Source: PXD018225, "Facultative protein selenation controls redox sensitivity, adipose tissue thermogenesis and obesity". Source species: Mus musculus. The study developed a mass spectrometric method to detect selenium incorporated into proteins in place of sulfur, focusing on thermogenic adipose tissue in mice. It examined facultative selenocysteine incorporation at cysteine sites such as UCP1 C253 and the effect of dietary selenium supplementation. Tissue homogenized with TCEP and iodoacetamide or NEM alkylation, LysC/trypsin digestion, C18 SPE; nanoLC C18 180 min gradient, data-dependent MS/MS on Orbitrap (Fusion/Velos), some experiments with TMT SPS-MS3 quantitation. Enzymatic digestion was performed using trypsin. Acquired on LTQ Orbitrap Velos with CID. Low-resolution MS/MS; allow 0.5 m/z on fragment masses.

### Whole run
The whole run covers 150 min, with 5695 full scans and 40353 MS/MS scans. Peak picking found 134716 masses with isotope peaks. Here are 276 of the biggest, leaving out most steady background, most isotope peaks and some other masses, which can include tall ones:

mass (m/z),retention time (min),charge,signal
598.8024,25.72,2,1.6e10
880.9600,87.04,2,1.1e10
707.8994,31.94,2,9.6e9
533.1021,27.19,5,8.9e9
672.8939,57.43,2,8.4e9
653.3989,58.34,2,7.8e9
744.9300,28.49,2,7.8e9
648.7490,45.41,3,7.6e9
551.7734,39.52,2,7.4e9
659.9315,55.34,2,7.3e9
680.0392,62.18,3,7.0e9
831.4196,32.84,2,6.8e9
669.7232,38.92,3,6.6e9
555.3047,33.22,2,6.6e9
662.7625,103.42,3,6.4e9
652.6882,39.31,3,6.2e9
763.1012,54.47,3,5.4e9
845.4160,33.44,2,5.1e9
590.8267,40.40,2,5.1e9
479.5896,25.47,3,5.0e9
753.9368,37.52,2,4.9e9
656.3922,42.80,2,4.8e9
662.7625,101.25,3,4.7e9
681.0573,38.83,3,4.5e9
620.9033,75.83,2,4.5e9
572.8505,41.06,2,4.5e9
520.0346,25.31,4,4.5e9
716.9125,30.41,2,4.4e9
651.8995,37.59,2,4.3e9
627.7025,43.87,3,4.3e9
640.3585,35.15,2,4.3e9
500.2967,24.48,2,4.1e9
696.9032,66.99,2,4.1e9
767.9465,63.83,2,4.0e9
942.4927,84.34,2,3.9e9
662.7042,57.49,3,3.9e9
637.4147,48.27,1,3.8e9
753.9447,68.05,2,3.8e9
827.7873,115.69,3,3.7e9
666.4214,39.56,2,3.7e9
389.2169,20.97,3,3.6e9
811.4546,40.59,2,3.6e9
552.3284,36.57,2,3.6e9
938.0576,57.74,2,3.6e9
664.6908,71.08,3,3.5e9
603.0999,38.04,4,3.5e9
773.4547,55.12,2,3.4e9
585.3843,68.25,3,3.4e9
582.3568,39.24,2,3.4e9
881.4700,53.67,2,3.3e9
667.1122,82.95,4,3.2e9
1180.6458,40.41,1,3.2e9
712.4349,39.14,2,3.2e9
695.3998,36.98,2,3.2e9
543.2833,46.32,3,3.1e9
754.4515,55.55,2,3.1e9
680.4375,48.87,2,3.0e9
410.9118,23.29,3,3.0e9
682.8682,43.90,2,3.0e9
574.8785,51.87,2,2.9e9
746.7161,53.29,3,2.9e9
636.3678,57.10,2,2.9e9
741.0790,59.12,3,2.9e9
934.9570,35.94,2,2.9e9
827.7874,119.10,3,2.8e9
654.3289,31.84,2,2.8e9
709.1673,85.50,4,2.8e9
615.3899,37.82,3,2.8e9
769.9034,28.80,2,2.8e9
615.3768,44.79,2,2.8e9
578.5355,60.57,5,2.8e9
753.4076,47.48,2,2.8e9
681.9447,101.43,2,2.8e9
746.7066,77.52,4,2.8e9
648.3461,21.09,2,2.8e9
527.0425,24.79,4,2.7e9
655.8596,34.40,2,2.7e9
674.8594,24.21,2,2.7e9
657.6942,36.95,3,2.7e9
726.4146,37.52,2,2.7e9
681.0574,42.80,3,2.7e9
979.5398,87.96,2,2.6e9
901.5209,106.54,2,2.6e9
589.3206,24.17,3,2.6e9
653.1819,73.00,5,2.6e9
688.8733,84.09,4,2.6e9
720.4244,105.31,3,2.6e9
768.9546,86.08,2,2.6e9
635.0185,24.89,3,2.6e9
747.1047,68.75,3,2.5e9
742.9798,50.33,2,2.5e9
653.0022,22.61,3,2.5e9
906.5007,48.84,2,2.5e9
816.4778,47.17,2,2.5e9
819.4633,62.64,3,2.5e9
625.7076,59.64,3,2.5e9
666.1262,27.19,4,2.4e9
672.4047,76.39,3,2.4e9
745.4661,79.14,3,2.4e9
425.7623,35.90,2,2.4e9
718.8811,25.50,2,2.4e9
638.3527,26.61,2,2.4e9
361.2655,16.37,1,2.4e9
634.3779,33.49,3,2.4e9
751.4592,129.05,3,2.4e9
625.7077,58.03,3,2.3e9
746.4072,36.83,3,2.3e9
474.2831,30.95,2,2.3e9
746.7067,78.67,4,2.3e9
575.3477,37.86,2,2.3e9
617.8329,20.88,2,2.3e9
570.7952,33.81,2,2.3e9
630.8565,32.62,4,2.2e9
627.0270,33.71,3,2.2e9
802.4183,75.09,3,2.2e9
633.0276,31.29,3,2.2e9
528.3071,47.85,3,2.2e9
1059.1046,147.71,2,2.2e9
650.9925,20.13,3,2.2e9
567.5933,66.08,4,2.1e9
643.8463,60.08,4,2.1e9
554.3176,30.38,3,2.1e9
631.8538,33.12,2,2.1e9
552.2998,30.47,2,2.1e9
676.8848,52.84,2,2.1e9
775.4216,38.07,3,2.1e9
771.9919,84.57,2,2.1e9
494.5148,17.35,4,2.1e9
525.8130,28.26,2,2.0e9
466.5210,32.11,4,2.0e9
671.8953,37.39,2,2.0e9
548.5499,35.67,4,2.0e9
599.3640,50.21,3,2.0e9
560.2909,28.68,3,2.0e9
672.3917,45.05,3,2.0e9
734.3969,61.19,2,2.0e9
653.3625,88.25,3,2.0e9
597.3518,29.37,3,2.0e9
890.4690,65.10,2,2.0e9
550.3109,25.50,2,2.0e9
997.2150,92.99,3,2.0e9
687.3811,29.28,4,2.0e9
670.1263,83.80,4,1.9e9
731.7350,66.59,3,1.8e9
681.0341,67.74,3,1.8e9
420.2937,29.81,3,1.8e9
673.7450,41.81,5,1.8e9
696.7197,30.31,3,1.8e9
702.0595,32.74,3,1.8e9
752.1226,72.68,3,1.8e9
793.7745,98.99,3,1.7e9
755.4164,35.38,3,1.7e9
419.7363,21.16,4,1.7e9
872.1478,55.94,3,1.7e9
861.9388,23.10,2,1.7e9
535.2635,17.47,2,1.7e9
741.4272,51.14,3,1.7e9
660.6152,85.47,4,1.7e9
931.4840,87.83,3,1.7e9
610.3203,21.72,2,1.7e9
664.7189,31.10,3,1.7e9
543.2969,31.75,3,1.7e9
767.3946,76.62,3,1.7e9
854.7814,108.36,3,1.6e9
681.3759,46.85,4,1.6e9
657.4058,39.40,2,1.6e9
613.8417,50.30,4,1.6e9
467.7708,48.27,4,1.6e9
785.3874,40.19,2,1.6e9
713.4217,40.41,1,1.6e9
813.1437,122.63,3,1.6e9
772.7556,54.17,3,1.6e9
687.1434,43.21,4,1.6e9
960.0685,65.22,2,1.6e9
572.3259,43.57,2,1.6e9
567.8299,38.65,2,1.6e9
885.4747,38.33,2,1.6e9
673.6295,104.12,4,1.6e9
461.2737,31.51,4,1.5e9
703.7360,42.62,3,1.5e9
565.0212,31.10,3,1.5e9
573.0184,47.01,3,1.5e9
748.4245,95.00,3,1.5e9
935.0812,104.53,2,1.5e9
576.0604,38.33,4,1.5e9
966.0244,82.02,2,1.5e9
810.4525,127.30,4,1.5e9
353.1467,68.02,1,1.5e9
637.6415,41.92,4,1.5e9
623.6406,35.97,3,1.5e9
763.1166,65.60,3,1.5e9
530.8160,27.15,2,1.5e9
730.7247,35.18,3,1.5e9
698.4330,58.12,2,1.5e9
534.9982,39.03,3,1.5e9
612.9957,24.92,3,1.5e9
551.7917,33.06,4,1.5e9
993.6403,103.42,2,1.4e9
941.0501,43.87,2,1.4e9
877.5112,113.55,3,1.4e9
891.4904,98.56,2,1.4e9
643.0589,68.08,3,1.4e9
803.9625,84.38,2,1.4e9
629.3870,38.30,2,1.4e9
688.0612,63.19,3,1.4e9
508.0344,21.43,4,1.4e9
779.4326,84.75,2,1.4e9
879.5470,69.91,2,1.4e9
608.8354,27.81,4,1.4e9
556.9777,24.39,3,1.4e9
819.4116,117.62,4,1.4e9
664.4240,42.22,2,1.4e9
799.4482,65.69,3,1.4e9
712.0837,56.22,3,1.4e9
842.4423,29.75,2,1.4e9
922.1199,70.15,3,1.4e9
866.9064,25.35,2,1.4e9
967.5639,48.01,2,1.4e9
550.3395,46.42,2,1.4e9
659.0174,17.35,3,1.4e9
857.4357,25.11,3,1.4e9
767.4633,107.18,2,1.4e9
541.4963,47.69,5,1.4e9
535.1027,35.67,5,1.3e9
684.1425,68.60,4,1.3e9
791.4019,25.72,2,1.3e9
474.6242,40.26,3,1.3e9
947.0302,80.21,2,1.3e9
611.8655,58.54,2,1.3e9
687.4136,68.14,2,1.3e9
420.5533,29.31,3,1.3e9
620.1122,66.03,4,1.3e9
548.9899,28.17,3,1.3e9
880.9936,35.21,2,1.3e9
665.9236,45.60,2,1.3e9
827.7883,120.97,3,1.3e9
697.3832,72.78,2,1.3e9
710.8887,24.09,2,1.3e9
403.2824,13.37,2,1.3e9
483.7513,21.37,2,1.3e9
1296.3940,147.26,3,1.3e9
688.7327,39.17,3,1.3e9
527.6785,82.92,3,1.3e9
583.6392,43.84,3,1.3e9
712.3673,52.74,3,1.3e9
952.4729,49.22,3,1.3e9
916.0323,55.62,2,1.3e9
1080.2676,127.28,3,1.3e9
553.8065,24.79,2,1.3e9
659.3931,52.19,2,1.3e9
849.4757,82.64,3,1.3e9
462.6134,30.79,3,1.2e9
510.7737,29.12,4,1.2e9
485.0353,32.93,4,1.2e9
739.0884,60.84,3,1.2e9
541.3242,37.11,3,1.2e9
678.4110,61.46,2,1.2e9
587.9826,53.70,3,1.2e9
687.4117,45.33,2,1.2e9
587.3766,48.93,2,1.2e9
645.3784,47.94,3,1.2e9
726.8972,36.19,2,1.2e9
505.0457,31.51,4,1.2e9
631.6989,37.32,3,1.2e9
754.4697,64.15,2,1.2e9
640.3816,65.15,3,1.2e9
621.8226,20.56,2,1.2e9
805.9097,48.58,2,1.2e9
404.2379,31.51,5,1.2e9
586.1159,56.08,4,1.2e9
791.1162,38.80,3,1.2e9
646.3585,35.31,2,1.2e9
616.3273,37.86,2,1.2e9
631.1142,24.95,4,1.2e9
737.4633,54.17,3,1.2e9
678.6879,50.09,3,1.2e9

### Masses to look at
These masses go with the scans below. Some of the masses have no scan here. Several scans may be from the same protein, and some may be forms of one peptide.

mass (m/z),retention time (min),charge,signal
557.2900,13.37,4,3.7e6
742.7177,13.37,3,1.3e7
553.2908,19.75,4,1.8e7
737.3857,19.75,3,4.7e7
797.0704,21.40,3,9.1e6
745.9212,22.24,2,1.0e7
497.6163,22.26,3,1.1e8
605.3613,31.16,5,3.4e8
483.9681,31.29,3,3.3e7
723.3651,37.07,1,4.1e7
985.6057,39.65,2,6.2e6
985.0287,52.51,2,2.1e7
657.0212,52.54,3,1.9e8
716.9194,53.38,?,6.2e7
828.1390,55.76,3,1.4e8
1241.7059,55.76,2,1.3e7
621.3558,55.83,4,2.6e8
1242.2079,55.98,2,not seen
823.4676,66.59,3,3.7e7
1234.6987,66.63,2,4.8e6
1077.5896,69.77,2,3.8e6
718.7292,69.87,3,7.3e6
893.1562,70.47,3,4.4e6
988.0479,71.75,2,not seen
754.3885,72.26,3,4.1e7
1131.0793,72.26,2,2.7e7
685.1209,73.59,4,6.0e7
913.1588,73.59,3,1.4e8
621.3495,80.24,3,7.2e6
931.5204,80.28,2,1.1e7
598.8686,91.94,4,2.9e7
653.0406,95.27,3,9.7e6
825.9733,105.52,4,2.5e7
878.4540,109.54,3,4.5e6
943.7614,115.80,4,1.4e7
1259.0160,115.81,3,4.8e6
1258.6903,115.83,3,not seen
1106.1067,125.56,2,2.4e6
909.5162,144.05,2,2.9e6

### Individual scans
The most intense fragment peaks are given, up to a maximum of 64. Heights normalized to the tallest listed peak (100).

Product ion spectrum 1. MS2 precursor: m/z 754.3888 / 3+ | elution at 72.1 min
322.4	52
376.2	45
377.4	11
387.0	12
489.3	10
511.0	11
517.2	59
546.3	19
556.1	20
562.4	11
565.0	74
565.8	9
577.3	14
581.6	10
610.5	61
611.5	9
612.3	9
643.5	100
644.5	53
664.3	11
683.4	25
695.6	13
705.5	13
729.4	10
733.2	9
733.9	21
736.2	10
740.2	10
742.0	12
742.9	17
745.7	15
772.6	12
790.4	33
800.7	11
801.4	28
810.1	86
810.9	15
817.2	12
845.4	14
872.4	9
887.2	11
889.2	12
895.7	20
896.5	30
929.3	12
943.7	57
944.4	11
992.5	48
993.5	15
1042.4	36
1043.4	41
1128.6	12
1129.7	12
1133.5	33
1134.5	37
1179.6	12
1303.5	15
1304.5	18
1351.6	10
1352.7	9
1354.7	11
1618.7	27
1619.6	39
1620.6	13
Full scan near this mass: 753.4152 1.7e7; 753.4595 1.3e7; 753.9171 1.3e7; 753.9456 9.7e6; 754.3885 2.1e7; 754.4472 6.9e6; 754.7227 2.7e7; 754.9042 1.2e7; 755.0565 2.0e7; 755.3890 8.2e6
Candidate: NIGWGTDQGIGGFGEEPGIK[+229.1629]
Confidence: near certain, 99%
Source protein: Immediate early response 3-interacting protein 1 (Ier3ip1, Q9CR20)
Identified fragments:
y1 376.2
y2 489.3
y3 546.3
y4 643.5
y4++ 322.4
y5++ 387.0
y10++ 610.5
y12++ 695.6
y14++ 817.2
b8 872.4
b9 929.3
b10 1042.4
b13 1303.5
b15++ 745.7
b16 1618.7
b16++ 810.1
b19++ 943.7
y1 M+1 377.4
y4 M+1 644.5

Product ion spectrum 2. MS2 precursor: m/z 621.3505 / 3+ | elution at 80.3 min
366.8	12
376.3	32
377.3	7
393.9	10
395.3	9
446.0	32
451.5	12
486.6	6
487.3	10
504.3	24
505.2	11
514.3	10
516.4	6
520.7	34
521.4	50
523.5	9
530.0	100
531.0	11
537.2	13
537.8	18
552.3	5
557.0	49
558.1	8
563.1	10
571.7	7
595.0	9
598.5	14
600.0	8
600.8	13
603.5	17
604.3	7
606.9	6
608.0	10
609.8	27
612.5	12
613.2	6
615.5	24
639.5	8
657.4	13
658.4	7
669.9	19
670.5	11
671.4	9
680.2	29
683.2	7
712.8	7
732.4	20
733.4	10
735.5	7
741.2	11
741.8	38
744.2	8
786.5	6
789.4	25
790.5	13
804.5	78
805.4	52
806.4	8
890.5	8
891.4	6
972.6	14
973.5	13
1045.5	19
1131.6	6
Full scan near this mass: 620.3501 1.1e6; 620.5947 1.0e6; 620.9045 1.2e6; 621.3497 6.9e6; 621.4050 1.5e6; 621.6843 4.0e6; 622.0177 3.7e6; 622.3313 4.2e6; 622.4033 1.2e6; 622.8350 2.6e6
Candidate: [+229.1629]-LNISFPATGC[+125.0477]QK[+229.1629]
Confidence: near certain, 99%
Source protein: Small ribosomal subunit protein eS6 (Rps6, P62754)
Identified fragments:
y1 376.3
y2 504.3
y3 732.4
y3++ 366.8
y4 789.4
y4++ 395.3
y5 890.5
y5++ 446.0
y7++ 530.0
y8++ 603.5
b4 657.4
b5 804.5
b6++ 451.5
b7 972.6
b8++ 537.2
b11++ 744.2
y7-H2O++ 520.7
b3-H2O 552.3
b4-H2O 639.5
b5-H2O 786.5
b9-H2O++ 557.0
p-H2O+++ 615.5
y1 M+1 377.3
b4 M+1 658.4
y3 M+1 733.4
y4 M+1 790.5
b5 M+1 805.4

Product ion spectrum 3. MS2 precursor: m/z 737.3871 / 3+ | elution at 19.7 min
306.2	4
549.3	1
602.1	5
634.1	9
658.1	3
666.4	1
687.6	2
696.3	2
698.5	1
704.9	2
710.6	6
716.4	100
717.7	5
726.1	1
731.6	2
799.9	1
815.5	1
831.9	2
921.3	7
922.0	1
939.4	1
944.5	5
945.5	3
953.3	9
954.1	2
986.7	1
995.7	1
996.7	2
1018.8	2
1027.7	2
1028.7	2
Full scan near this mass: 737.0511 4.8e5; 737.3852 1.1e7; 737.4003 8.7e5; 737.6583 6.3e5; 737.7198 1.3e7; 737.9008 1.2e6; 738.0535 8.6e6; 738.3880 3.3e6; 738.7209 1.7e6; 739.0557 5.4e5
Candidate: [+229.1629]-K[+229.1629]VEEVRDAM[+15.9949]ENEMR
Confidence: very likely, 90%
Source protein: MICOS complex subunit Mic60 (Immt, Q8CAQ8)
Identified fragments:
y2 306.2
y10++ 634.1
b4 944.5
b7++ 658.1
b12++ 953.3
b4 M+1 945.5

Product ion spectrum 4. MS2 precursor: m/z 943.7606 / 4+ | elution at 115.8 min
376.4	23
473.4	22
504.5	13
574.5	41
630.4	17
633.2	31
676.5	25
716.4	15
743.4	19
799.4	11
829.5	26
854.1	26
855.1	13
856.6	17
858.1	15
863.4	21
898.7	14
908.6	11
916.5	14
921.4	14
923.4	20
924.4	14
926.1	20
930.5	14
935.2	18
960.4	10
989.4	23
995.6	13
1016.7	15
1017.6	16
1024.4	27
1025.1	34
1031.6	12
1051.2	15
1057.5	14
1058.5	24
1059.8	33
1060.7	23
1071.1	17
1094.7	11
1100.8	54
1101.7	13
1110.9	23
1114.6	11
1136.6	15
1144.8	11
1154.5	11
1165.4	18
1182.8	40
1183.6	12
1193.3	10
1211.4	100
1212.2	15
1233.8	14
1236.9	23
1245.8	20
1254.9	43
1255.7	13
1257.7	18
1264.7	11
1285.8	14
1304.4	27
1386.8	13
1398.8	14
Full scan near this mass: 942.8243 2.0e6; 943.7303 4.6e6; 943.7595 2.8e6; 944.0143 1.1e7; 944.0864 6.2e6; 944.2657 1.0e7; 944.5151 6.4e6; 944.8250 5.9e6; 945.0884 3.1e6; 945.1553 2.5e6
Candidate: [+229.1629]-APGFGGFGSSAVSGGSTAAMITETIIETDK[+229.1629]PK[+229.1629]
Confidence: near certain, 99%
Source protein: Coatomer subunit delta (Arcn1, Q5XJY5)
Identified fragments:
y1 376.4
y2 473.4
y16++ 1110.9
y17++ 1154.5
y18++ 1182.8
y19++ 1211.4
y20++ 1254.9
y21++ 1304.4
b6 716.4
b10 1094.7
b12 1264.7
b12++ 633.2
b19++ 898.7
b22++ 1071.1
b18-H2O++ 854.1
b25-H2O++ 1233.8
b7 or b18++ 863.4

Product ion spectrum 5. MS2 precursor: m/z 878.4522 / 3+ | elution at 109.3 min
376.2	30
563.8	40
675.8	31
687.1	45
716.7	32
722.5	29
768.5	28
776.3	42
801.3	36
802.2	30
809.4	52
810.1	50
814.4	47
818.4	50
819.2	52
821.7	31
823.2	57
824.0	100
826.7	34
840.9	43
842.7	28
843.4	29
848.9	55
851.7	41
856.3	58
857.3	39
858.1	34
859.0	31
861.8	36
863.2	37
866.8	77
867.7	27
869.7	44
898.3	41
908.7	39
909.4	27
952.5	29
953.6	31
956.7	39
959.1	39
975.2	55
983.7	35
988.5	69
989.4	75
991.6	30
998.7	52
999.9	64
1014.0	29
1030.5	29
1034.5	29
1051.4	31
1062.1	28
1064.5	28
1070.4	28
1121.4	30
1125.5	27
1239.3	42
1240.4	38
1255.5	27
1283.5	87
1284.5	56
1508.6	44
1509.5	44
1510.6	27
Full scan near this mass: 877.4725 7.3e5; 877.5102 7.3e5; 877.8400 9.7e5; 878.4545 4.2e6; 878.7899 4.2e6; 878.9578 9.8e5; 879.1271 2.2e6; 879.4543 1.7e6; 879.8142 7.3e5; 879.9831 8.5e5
Candidate: [+229.1629]-TLMFFEGC[+125.0477]PQHLGC[+125.0477]TIK[+229.1629]
Confidence: near certain, 99%
Source protein: 1-phosphatidylinositol 3-phosphate 5-kinase (Pikfyve, Q9Z1T6)
Identified fragments:
y1 376.2
y4 818.4
y6 988.5
y7 1125.5
y9++ 675.8
y13++ 956.7
y14++ 1030.5
y14+++ 687.1
y16+++ 768.5
b4 722.5
b8 1283.5
b10 1508.6
b11++ 823.2
b13++ 908.7
b14-NH3++ or b14-H2O++ 1014.0
b15-NH3++ or b15-H2O++ 1064.5
b8 M+1 1284.5
b10 M+1 1509.5

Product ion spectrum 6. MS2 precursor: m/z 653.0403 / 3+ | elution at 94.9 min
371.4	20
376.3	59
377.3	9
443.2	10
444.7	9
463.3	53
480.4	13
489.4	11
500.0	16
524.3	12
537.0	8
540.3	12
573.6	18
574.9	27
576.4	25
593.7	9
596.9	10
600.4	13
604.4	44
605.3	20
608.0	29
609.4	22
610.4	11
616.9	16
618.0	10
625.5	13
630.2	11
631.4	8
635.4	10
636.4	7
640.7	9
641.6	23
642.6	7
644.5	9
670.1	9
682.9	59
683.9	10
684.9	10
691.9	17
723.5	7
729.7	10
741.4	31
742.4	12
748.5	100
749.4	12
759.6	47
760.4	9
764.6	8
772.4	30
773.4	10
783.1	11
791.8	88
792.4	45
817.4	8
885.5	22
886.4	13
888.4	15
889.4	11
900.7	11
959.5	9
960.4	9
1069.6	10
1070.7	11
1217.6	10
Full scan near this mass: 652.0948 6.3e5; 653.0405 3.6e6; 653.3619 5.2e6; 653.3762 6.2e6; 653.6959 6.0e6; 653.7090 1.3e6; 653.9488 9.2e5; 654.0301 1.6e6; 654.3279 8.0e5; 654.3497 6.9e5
Candidate: [+229.1629]-NSVLEIIAFHC[+125.0477]K[+229.1629]
Confidence: near certain, 99%
Source protein: Transient receptor potential cation channel subfamily V member 2 (Trpv2, Q9WTR1)
Identified fragments:
y1 376.3
y2 604.4
y3 741.4
y3++ 371.4
y4 888.4
y4++ 444.7
y5 959.5
y5++ 480.4
y6++ 537.0
y7++ 593.7
b5 772.4
b6 885.5
b6++ 443.2
b7++ 500.0
b8 1069.6
b11++ 791.8
y3-H2O 723.5
y1 M+1 377.3
y2 M+1 605.3
y3 M+1 742.4
b5 M+1 773.4
b6 M+1 886.4

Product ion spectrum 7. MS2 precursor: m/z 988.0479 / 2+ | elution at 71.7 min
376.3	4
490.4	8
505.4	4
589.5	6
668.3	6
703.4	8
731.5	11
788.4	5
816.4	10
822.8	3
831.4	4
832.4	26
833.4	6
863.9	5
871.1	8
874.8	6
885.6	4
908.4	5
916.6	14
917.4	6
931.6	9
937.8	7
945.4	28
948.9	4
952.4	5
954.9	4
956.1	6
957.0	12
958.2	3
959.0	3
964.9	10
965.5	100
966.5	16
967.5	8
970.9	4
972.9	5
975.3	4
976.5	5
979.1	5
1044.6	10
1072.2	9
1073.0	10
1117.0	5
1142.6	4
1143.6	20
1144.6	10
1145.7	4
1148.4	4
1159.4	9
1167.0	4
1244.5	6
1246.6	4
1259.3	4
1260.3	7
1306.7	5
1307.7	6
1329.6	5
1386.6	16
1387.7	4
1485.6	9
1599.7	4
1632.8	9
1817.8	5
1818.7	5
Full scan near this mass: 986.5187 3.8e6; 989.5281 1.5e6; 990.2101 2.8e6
Candidate: [+229.1629]-IFVGGLS[+27.9949]PDTPEEK[+229.1629]
Confidence: very likely, 90%
Source protein: Heterogeneous nuclear ribonucleoprotein D0 (Hnrnpd, Q60668)
Identified fragments:
y1 376.3
y2 505.4
y4 731.5
y5 832.4
y7 1044.6
y8 1159.4
y10 1329.6
y11 1386.6
y12 1485.6
y13 1632.8
b2 490.4
b3 589.5
b5 703.4
b6 816.4
b7 931.6
b9 1143.6
b10 1244.5
b13 1599.7
y8-NH3 1142.6
a6 788.4
p-H2O++ 979.1
y5 M+1 833.4
b9 M+1 1144.6
y11 M+1 1387.7

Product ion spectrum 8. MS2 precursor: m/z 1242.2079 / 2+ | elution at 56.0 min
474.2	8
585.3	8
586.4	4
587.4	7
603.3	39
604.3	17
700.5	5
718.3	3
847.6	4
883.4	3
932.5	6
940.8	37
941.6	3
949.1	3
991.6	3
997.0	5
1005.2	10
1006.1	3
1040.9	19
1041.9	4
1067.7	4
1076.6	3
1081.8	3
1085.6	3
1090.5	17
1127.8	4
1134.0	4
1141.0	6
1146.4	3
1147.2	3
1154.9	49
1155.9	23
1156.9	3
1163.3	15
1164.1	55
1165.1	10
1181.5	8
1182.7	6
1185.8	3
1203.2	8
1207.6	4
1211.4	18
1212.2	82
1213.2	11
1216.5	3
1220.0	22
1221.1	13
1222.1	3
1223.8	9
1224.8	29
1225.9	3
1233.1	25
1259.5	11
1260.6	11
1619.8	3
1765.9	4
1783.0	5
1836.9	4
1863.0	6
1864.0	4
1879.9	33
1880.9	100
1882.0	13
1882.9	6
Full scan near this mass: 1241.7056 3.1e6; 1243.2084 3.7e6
Candidate: [+229.1629]-K[+229.1629]LFGYRPLVTMDEAVER as its M+1 isotope
Confidence: near certain, 99%
Source protein: Sterol-4-alpha-carboxylate 3-dehydrogenase, decarboxylating (Nsdhl, Q9R1J0)
Identified fragments:
y4 474.2
y5 603.3
y6 718.3
y11 1259.5
y15 1783.0
b1 587.4
b2 700.5
b3 847.6
b5 1067.7
b6 1223.8
b12 1879.9
b12++ 940.8
b13++ 1005.2
b14++ 1040.9
b16++ 1154.9
y5-H2O 585.3
y8-H2O 932.5
y15-NH3 1765.9
b12-NH3 1863.0
y5 M+1 604.3
y11 M+1 1260.6
b12-NH3 M+1 1864.0

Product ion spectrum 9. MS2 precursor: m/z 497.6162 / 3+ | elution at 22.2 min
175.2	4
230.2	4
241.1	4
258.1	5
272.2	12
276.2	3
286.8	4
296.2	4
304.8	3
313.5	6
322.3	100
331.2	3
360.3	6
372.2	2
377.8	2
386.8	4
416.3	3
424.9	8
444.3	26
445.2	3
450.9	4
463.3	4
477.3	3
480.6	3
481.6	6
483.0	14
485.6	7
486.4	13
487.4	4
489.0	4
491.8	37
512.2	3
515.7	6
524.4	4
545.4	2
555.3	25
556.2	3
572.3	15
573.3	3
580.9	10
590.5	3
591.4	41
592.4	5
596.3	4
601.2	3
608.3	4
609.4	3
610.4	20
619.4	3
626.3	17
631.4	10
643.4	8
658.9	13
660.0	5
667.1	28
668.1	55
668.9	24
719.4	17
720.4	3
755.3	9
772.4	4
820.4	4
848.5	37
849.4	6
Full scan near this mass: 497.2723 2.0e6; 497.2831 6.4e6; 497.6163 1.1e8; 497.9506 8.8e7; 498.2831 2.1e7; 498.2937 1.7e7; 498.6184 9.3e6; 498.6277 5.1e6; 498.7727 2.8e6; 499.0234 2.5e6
Candidate: [+229.1629]-TLFQEAGSRPR
Confidence: near certain, 99%
Source protein: Low-density lipoprotein receptor (Ldlr, P35951)
Identified fragments:
y1 175.2
y2 272.2
y5 572.3
y5++ 286.8
y6 643.4
y6++ 322.3
y7 772.4
y9++ 524.4
y10++ 580.9
b1 331.2
b2 444.3
b3 591.4
b4 719.4
b5 848.5
b5++ 424.9
b9++ 610.4
b10++ 658.9
y5-NH3 555.3
y7-NH3 755.3
p-H2O+++ 491.8
b2 M+1 445.2
y5-NH3 M+1 556.2
b3 M+1 592.4
b4 M+1 720.4
b5 M+1 849.4

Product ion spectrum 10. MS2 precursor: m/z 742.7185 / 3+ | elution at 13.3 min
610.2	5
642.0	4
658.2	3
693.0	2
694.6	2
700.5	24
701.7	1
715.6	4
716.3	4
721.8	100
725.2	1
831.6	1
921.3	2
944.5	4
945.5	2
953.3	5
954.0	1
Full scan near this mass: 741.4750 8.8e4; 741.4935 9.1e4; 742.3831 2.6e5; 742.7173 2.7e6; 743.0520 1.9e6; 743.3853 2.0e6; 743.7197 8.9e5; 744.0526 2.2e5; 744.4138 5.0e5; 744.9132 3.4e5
Against scan 3, this peptide measures about 15.99 Da heavier. The peaks in common include that scan's b4, b7++ and b12++. Shifted by that mass, divided by the ion's charge: scan 3's y10++ to 642.0.
Candidate: [+229.1629]-K[+229.1629]VEEVRDAM[+15.9949]ENEM[+15.9949]R
Confidence: very likely, 90%
Source protein: MICOS complex subunit Mic60 (Immt, Q8CAQ8)
Identified fragments:
y10++ 642.0
b4 944.5
b7++ 658.2
b12++ 953.3
b4 M+1 945.5

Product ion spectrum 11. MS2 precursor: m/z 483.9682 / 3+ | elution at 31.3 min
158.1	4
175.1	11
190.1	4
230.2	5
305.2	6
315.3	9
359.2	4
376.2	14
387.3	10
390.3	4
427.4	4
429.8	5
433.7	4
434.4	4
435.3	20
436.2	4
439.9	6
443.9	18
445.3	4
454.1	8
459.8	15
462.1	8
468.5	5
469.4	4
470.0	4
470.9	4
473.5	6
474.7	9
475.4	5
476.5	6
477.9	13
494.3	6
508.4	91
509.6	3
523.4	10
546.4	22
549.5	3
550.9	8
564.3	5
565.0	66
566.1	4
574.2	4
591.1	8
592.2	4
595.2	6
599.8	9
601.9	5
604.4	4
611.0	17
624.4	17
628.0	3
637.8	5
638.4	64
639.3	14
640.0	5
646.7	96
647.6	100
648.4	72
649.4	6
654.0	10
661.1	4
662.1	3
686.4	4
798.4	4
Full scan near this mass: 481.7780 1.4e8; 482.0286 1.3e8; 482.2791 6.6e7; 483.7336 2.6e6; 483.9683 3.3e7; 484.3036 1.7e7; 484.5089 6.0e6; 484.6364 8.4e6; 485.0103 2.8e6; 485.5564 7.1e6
Candidate: [+229.1629]-EGK[+229.1629]IEIFR
Confidence: near certain, 99%
Source protein: Transient receptor potential cation channel subfamily V member 2 (Trpv2, Q9WTR1)
Identified fragments:
y1 175.1
y3 435.3
y4 564.3
y7++ 546.4
b1 359.2
b3++ 387.3
b4++ 443.9
b5++ 508.4
b6++ 565.0
b7++ 638.4
y3 M+1 436.2

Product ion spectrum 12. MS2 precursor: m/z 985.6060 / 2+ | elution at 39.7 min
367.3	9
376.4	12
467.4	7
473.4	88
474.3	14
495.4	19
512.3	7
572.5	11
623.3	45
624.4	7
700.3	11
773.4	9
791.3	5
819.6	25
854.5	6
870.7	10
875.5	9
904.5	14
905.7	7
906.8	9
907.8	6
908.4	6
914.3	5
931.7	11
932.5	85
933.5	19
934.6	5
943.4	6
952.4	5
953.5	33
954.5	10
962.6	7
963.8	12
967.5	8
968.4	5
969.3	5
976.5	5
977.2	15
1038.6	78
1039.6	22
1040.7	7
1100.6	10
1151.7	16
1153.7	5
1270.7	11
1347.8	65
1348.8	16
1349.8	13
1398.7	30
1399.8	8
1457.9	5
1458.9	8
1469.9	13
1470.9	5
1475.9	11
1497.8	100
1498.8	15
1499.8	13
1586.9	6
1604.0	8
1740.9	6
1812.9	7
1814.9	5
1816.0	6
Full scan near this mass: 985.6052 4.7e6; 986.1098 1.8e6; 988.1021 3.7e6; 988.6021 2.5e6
Candidate: [+229.1629]-HQQPVLPAGLQVPK[+229.1629]
Confidence: near certain, 99%
Source protein: Exosome complex component 10 (Exosc10, P56960)
Identified fragments:
y1 376.4
y2 473.4
y3 572.5
y4 700.3
y6 870.7
y8 1038.6
y9 1151.7
y11 1347.8
y12 1475.9
y13 1604.0
b1 367.3
b2 495.4
b3 623.3
b5 819.6
b6 932.5
b8 1100.6
b10 1270.7
b11 1398.7
b12 1497.8
y12-H2O 1457.9
y12-NH3 1458.9
y13-NH3 1586.9
b6-H2O 914.3
a2 467.4
a5 791.3
a6 904.5
a12 1469.9
p-H2O++ 976.5
y2 M+1 474.3
b3 M+1 624.4
b6 M+1 933.5
y8 M+1 1039.6
y11 M+1 1348.8
b11 M+1 1399.8
b12 M+1 1498.8

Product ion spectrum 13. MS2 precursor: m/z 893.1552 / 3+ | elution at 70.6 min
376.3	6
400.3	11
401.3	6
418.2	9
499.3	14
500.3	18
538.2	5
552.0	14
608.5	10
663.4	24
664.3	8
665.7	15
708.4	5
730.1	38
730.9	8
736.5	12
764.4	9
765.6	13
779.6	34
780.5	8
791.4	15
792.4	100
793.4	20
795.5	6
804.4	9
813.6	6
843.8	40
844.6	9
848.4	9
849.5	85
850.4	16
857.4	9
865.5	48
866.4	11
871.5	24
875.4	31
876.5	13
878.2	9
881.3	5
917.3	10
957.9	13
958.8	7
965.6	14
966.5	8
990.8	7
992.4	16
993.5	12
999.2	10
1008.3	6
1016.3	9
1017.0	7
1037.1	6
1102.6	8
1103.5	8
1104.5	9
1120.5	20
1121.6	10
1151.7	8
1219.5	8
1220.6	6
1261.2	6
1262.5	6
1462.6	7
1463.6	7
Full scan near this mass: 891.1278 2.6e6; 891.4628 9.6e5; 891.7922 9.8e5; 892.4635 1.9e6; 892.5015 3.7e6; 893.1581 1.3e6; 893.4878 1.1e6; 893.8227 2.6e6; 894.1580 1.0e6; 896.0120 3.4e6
Candidate: [+229.1629]-LGQGIGPIHLNEVQC[+125.0477]TGTEK[+229.1629]
Confidence: near certain, 99%
Source protein: Lysyl oxidase homolog 2 (Loxl2, P58022)
Identified fragments:
y1 376.3
y4 663.4
y5 764.4
y6 992.4
y7 1120.5
y8 1219.5
y10 1462.6
y12++ 857.4
y15++ 990.8
b2 400.3
b8 965.6
b9++ 552.0
b10++ 608.5
b11++ 665.7
b12++ 730.1
b13++ 779.6
b14++ 843.8
b15++ 957.9
b16++ 1008.3
b19++ 1151.7
b16-H2O++ 999.2
a3 500.3
y4 M+1 664.3
b8 M+1 966.5
y6 M+1 993.5
y7 M+1 1121.6
y8 M+1 1220.6
y10 M+1 1463.6

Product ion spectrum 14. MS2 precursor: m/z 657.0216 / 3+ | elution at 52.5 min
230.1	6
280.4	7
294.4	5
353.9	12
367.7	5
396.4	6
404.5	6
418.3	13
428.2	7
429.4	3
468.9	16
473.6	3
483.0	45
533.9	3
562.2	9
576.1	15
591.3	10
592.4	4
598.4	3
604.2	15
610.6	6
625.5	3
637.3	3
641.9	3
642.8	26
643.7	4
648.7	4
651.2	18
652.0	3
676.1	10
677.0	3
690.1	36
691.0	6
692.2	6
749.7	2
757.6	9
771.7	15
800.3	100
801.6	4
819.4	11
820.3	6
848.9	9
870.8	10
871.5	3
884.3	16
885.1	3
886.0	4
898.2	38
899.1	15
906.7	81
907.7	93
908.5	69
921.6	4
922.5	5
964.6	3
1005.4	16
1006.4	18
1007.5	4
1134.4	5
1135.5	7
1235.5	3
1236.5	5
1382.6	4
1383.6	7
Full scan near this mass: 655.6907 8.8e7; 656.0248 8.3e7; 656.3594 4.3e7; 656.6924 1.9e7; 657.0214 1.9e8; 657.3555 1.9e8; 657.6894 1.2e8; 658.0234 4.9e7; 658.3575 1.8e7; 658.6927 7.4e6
Candidate: [+229.1629]-K[+229.1629]FTEWC[+125.0477]YGPVR
Confidence: near certain, 99%
Source protein: Transient receptor potential cation channel subfamily V member 2 (Trpv2, Q9WTR1)
Identified fragments:
y4 428.2
y5 591.3
y6 819.4
y7 1005.4
y8 1134.4
y9 1235.5
y10 1382.6
b1++ 294.4
b3++ 418.3
b4 964.6
b4++ 483.0
b5++ 576.1
b6++ 690.1
b7++ 771.7
b8++ 800.3
b9++ 848.9
b10++ 898.2
p-H2O+++ 651.2
y5 M+1 592.4
y6 M+1 820.3

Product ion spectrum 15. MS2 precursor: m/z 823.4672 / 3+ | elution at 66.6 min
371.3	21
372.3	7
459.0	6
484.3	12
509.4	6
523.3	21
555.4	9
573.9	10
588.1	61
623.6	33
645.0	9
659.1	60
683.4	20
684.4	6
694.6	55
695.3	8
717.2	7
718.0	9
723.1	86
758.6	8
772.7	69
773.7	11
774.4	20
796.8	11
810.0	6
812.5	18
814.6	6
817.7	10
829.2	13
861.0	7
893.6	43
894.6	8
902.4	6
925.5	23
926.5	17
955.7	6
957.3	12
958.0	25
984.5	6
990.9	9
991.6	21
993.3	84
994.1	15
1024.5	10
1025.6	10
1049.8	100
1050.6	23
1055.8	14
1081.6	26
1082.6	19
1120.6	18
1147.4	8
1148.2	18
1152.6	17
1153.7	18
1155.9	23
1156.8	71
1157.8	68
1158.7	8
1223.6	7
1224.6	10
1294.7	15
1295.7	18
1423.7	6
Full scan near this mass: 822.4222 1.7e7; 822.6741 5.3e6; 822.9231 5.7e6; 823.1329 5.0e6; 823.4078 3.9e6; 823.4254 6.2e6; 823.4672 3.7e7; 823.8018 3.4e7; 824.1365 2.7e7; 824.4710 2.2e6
Candidate: [+229.1629]-EEAK[+229.1629]EEAAAGVLEQAIPVR
Confidence: near certain, 99%
Source protein: Exosome complex component 10 (Exosc10, P56960)
Identified fragments:
y3 371.3
y4 484.3
y5 555.4
y6 683.4
y7 812.5
y8 925.5
y9 1024.5
y10 1081.6
y11 1152.6
y12 1223.6
y13 1294.7
y14 1423.7
y16++ 955.7
y17++ 990.9
y18++ 1055.8
b4++ 459.0
b5++ 523.3
b6++ 588.1
b7++ 623.6
b8++ 659.1
b9++ 694.6
b10++ 723.1
b11++ 772.7
b12++ 829.2
b13++ 893.6
b14++ 958.0
b15++ 993.3
b16++ 1049.8
p-H2O+++ 817.7
y3 M+1 372.3
y6 M+1 684.4
y8 M+1 926.5
y10 M+1 1082.6

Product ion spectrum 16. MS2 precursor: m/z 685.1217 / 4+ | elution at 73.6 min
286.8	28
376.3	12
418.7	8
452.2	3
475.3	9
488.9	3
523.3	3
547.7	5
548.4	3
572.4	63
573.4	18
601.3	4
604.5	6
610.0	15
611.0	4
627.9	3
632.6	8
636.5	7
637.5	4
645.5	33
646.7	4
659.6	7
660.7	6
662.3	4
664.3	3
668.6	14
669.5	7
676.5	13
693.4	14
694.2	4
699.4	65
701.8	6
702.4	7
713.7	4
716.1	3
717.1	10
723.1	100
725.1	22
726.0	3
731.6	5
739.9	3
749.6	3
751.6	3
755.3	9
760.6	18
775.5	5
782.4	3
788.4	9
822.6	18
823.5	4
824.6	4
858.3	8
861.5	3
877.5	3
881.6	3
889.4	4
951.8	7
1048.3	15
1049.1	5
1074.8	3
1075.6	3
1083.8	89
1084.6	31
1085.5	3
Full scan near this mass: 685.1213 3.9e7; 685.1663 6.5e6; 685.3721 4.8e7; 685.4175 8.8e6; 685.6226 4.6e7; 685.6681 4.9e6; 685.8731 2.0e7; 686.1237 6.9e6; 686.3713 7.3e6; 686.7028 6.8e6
Candidate: [+229.1629]-MWDLNSNQAIQIAQHDAPVK[+229.1629]
Confidence: near certain, 99%
Source protein: mRNA export factor (Rae1, Q8C570)
Identified fragments:
y1 376.3
y2 475.3
y3 572.4
y3++ 286.8
y10++ 668.6
y11++ 725.1
y12++ 760.6
y13++ 824.6
y14++ 881.6
b3 662.3
b4 775.5
b5 889.4
b8++ 610.0
b9++ 645.5
b12++ 822.6
b16++ 1048.3
b17++ 1083.8
y6-H2O 877.5
y3 M+1 573.4

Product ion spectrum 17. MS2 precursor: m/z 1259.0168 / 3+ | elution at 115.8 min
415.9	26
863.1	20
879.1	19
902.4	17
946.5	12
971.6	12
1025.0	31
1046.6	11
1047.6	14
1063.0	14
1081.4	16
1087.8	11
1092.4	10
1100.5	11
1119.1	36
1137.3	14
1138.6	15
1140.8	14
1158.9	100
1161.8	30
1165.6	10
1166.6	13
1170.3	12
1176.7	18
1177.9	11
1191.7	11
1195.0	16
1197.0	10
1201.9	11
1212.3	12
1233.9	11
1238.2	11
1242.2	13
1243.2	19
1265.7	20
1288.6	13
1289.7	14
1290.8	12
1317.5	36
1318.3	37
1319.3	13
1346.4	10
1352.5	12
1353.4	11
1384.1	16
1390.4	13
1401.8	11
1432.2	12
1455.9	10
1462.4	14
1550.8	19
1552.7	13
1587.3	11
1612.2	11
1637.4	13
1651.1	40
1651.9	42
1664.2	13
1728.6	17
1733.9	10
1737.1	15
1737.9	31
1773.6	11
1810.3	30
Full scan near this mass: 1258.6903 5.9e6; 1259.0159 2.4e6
Candidate: [+229.1629]-APGFGGFGSSAVSGGSTAAMITETIIETDK[+229.1629]PK[+229.1629] as its M+3 isotope
Confidence: likely, 70%
Source protein: Coatomer subunit delta (Arcn1, Q5XJY5), if the peptide is right
Identified fragments:
y3++ 415.9
y5 1046.6
y7 1288.6
y8 1401.8
y14++ 1025.0
b11 1165.6
b16 1552.7
b18++ 863.1
b8-H2O 902.4
b25-H2O++ 1233.9

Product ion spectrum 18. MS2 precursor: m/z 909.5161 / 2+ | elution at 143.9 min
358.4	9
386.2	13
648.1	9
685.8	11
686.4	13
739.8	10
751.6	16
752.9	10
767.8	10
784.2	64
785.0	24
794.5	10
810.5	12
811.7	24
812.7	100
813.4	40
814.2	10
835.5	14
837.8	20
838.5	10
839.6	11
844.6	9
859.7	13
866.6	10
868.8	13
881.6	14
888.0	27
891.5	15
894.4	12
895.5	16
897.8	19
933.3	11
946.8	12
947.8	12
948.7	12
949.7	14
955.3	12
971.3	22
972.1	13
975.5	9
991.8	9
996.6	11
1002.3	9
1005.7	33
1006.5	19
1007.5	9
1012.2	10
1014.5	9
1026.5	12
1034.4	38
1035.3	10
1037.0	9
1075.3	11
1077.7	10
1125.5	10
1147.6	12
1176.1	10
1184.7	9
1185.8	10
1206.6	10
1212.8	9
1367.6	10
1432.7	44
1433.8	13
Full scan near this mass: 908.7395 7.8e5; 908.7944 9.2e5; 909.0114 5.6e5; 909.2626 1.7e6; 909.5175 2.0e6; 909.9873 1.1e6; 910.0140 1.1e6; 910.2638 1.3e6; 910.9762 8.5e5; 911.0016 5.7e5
Candidate: [+229.1629]-GVPEELTGLLEYLR
Confidence: toss-up, 40%
Source protein: Transient receptor potential cation channel subfamily V member 2 (Trpv2, Q9WTR1), if the peptide is right
Identified fragments:
y9 1077.7
y10 1206.6
y12 1432.7
b2 386.2
b9 1125.5
b11 1367.6
a2 358.4
y12 M+1 1433.8

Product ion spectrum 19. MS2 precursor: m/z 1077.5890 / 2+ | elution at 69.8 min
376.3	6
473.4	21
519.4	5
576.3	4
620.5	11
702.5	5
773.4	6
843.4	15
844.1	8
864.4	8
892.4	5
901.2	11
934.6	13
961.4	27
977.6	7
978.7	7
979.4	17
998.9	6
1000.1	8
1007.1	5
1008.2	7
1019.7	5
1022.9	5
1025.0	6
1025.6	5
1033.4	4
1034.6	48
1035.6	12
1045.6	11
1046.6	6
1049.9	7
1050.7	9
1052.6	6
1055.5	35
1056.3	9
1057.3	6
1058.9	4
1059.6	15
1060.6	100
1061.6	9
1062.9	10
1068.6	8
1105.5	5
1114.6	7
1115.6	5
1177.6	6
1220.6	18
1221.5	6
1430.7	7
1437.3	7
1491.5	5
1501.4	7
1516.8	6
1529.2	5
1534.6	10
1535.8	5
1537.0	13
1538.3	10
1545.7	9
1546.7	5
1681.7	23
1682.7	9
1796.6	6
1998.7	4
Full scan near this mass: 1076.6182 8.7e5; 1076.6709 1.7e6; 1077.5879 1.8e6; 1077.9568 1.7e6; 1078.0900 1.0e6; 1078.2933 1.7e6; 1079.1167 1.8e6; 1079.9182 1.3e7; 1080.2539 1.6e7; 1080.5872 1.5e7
Candidate: [+229.1629]-QTGFSNLGADNSIFPK[+229.1629]
Confidence: near certain, 99%
Source protein: Mucin-13 (Muc13, P19467)
Identified fragments:
y1 376.3
y2 473.4
y3 620.5
y6 934.6
y9 1177.6
b6 864.4
b7 977.6
b8 1034.6
b9 1105.5
b10 1220.6
b13 1534.6
b14 1681.7
b13-H2O 1516.8
p-H2O++ 1068.6
b8 M+1 1035.6
b10 M+1 1221.5
b13 M+1 1535.8
b14 M+1 1682.7

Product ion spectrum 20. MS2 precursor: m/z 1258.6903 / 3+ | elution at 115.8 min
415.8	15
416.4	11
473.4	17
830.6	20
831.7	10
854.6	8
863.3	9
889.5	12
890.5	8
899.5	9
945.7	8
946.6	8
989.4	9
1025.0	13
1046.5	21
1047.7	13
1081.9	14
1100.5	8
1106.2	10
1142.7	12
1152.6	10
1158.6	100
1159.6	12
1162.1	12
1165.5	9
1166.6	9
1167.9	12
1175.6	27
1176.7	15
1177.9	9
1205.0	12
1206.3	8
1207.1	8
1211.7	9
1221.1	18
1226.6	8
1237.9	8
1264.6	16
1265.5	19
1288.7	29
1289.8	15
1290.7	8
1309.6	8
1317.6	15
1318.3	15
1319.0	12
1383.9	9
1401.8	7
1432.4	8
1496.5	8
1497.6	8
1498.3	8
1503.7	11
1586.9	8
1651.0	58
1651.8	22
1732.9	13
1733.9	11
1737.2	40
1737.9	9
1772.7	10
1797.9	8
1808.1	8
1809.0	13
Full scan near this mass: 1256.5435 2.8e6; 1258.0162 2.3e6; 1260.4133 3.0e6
Candidate: [+229.1629]-APGFGGFGSSAVSGGSTAAMITETIIETDK[+229.1629]PK[+229.1629] as its M+2 isotope
Confidence: very likely, 90%
Source protein: Coatomer subunit delta (Arcn1, Q5XJY5)
Identified fragments:
y2 473.4
y3 830.6
y3++ 415.8
y5 1046.5
y6 1175.6
y7 1288.7
y8 1401.8
y11 1732.9
b7 863.3
b11 1165.5
b12 1264.6
b19-H2O++ 889.5
b9-H2O or y13++ 989.4
y3 M+1 831.7
y5 M+1 1047.7
y6 M+1 1176.7
y7 M+1 1289.8
y11 M+1 1733.9

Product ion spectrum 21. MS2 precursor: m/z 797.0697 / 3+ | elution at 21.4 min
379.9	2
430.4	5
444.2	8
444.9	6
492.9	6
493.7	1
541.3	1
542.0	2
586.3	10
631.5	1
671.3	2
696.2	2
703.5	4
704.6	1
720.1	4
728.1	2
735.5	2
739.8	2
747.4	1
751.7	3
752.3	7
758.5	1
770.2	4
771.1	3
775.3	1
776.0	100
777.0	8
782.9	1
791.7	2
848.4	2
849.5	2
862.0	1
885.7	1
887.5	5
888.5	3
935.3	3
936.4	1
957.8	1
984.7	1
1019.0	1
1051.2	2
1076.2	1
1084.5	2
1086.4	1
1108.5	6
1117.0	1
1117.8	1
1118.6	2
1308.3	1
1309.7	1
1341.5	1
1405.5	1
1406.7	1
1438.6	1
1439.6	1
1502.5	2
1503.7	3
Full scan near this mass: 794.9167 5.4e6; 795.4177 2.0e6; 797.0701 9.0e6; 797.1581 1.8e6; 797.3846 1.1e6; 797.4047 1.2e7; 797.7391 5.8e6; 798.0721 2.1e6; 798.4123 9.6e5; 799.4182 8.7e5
Candidate: [+229.1629]-GK[+229.1629]NEPPPM[+15.9949]ESPFQGEDR
Confidence: near certain, 99%
Source protein: Transient receptor potential cation channel subfamily V member 2 (Trpv2, Q9WTR1)
Identified fragments:
y8 935.3
y12++ 703.5
y13 1502.5
y13++ 751.7
b4 887.5
b4++ 444.2
b5++ 492.9
b9++ 728.1
b16++ 1108.5
y5-H2O 586.3
b4 M+1 888.5
y8 M+1 936.4

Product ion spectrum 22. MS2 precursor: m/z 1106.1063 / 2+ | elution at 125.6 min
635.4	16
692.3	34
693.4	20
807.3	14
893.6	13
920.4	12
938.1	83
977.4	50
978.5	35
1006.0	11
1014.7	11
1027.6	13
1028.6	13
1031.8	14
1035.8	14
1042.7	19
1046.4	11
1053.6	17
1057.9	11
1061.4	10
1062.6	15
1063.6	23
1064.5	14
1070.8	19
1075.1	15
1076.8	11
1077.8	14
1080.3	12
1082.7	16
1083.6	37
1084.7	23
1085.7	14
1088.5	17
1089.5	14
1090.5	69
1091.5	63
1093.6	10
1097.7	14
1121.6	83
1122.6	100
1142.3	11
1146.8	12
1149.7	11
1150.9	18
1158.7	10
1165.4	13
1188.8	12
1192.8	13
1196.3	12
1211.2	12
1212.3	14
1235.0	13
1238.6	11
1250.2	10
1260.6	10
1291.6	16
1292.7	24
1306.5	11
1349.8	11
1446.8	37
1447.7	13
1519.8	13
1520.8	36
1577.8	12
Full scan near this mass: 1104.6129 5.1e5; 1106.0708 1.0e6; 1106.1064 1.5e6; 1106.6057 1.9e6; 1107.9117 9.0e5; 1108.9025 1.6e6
Candidate: [+229.1629]-EFADS[+27.9949]LGIPFLETSAK[+229.1629]
Confidence: toss-up, 40%
Source protein: Ras-related protein Rab-1A (Rab1a, P62821), if the peptide is right
Identified fragments:
y4 635.4
y8 1121.6
y10 1291.6
y12 1519.8
b4 692.3
b5 807.3
b6 920.4
b7 977.4
b8 1090.5
b4 M+1 693.4
b7 M+1 978.5

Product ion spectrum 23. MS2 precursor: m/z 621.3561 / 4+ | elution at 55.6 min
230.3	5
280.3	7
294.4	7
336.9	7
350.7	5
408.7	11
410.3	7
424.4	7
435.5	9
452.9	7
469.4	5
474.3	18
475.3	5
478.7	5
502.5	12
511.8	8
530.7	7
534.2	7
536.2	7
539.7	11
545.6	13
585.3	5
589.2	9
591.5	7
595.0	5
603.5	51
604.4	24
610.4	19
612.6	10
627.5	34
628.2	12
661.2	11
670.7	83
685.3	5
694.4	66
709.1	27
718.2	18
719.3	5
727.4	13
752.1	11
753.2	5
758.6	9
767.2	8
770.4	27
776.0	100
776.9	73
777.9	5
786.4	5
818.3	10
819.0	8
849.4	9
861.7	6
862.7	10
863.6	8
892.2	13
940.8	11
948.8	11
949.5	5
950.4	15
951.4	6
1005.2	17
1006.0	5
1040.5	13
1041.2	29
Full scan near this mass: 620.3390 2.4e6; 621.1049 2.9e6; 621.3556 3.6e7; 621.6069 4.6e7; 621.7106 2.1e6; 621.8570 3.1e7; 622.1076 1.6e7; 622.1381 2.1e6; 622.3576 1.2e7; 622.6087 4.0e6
Candidate: [+229.1629]-K[+229.1629]LFGYRPLVTMDEAVER
Confidence: near certain, 99%
Source protein: Sterol-4-alpha-carboxylate 3-dehydrogenase, decarboxylating (Nsdhl, Q9R1J0)
Identified fragments:
y4 474.3
y5 603.5
y6 718.2
y7 849.4
y8 950.4
y14++ 818.3
y15++ 892.2
y16++ 948.8
b1++ 294.4
b3++ 424.4
b4++ 452.9
b6++ 612.6
b7++ 661.2
b9++ 767.2
b10+++ 545.6
b12++ 940.8
b12+++ 627.5
b13++ 1005.2
b13+++ 670.7
b14++ 1040.5
b14+++ 694.4
b15+++ 727.4
b16+++ 770.4
y5-H2O 585.3
b11+++ or y15-H2O+++ 589.2
y4 M+1 475.3
y5 M+1 604.4
y6 M+1 719.3
y8 M+1 951.4

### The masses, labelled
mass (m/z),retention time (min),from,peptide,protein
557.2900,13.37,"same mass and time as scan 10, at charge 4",[+229.1629]-K[+229.1629]VEEVRDAM[+15.9949]ENEM[+15.9949]R,Immt
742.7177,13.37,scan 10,[+229.1629]-K[+229.1629]VEEVRDAM[+15.9949]ENEM[+15.9949]R,Immt
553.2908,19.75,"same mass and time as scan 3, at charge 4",[+229.1629]-K[+229.1629]VEEVRDAM[+15.9949]ENEMR,Immt
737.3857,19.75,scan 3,[+229.1629]-K[+229.1629]VEEVRDAM[+15.9949]ENEMR,Immt
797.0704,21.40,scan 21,[+229.1629]-GK[+229.1629]NEPPPM[+15.9949]ESPFQGEDR,Trpv2
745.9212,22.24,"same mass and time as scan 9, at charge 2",[+229.1629]-TLFQEAGSRPR,Ldlr
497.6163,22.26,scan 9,[+229.1629]-TLFQEAGSRPR,Ldlr
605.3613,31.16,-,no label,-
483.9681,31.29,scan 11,[+229.1629]-EGK[+229.1629]IEIFR,Trpv2
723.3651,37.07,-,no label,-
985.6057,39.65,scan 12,[+229.1629]-HQQPVLPAGLQVPK[+229.1629],Exosc10
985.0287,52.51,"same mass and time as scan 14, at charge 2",[+229.1629]-K[+229.1629]FTEWC[+125.0477]YGPVR,Trpv2
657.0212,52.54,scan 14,[+229.1629]-K[+229.1629]FTEWC[+125.0477]YGPVR,Trpv2
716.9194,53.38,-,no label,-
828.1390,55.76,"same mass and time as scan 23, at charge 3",[+229.1629]-K[+229.1629]LFGYRPLVTMDEAVER,Nsdhl
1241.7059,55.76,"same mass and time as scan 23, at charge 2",[+229.1629]-K[+229.1629]LFGYRPLVTMDEAVER,Nsdhl
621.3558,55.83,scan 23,[+229.1629]-K[+229.1629]LFGYRPLVTMDEAVER,Nsdhl
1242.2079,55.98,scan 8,[+229.1629]-K[+229.1629]LFGYRPLVTMDEAVER as its M+1 isotope,Nsdhl
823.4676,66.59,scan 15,[+229.1629]-EEAK[+229.1629]EEAAAGVLEQAIPVR,Exosc10
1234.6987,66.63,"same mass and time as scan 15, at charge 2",[+229.1629]-EEAK[+229.1629]EEAAAGVLEQAIPVR,Exosc10
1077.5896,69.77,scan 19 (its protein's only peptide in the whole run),[+229.1629]-QTGFSNLGADNSIFPK[+229.1629],Muc13 (rests on one peptide)
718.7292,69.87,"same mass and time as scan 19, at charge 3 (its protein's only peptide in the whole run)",[+229.1629]-QTGFSNLGADNSIFPK[+229.1629],Muc13 (rests on one peptide)
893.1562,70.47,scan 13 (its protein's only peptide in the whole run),[+229.1629]-LGQGIGPIHLNEVQC[+125.0477]TGTEK[+229.1629],Loxl2 (rests on one peptide)
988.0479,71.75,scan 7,[+229.1629]-IFVGGLS[+27.9949]PDTPEEK[+229.1629],Hnrnpd
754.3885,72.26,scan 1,NIGWGTDQGIGGFGEEPGIK[+229.1629],Ier3ip1
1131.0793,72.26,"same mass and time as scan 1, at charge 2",NIGWGTDQGIGGFGEEPGIK[+229.1629],Ier3ip1
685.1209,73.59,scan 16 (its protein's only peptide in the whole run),[+229.1629]-MWDLNSNQAIQIAQHDAPVK[+229.1629],Rae1 (rests on one peptide)
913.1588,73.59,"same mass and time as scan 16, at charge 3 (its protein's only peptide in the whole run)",[+229.1629]-MWDLNSNQAIQIAQHDAPVK[+229.1629],Rae1 (rests on one peptide)
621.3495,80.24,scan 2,[+229.1629]-LNISFPATGC[+125.0477]QK[+229.1629],Rps6
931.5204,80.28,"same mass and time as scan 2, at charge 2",[+229.1629]-LNISFPATGC[+125.0477]QK[+229.1629],Rps6
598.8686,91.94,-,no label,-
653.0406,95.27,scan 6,[+229.1629]-NSVLEIIAFHC[+125.0477]K[+229.1629],Trpv2
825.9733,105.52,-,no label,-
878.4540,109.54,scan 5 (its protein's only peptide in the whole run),[+229.1629]-TLMFFEGC[+125.0477]PQHLGC[+125.0477]TIK[+229.1629],Pikfyve (rests on one peptide)
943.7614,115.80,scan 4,[+229.1629]-APGFGGFGSSAVSGGSTAAMITETIIETDK[+229.1629]PK[+229.1629],Arcn1
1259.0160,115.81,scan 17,[+229.1629]-APGFGGFGSSAVSGGSTAAMITETIIETDK[+229.1629]PK[+229.1629] as its M+3 isotope (uncertain),"Arcn1, if the peptide is right"
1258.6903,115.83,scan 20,[+229.1629]-APGFGGFGSSAVSGGSTAAMITETIIETDK[+229.1629]PK[+229.1629] as its M+2 isotope,Arcn1
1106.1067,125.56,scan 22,[+229.1629]-EFADS[+27.9949]LGIPFLETSAK[+229.1629] (only a guess),"Rab1a, if the peptide is right"
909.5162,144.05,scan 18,[+229.1629]-GVPEELTGLLEYLR (only a guess),"Trpv2, if the peptide is right"

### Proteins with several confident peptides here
- Scans 6, 11, 14 and 21: 4 peptides of Transient receptor potential cation channel subfamily V member 2 (Trpv2, Q9WTR1). These scans cover residues 28-44, 300-307, 324-334 and 349-360 of its 756 residues. Scan 18 may belong here too.
- Scans 12 and 15: 2 peptides of Exosome complex component 10 (Exosc10, P56960). These scans cover residues 137-150 and 752-770 of its 887 residues.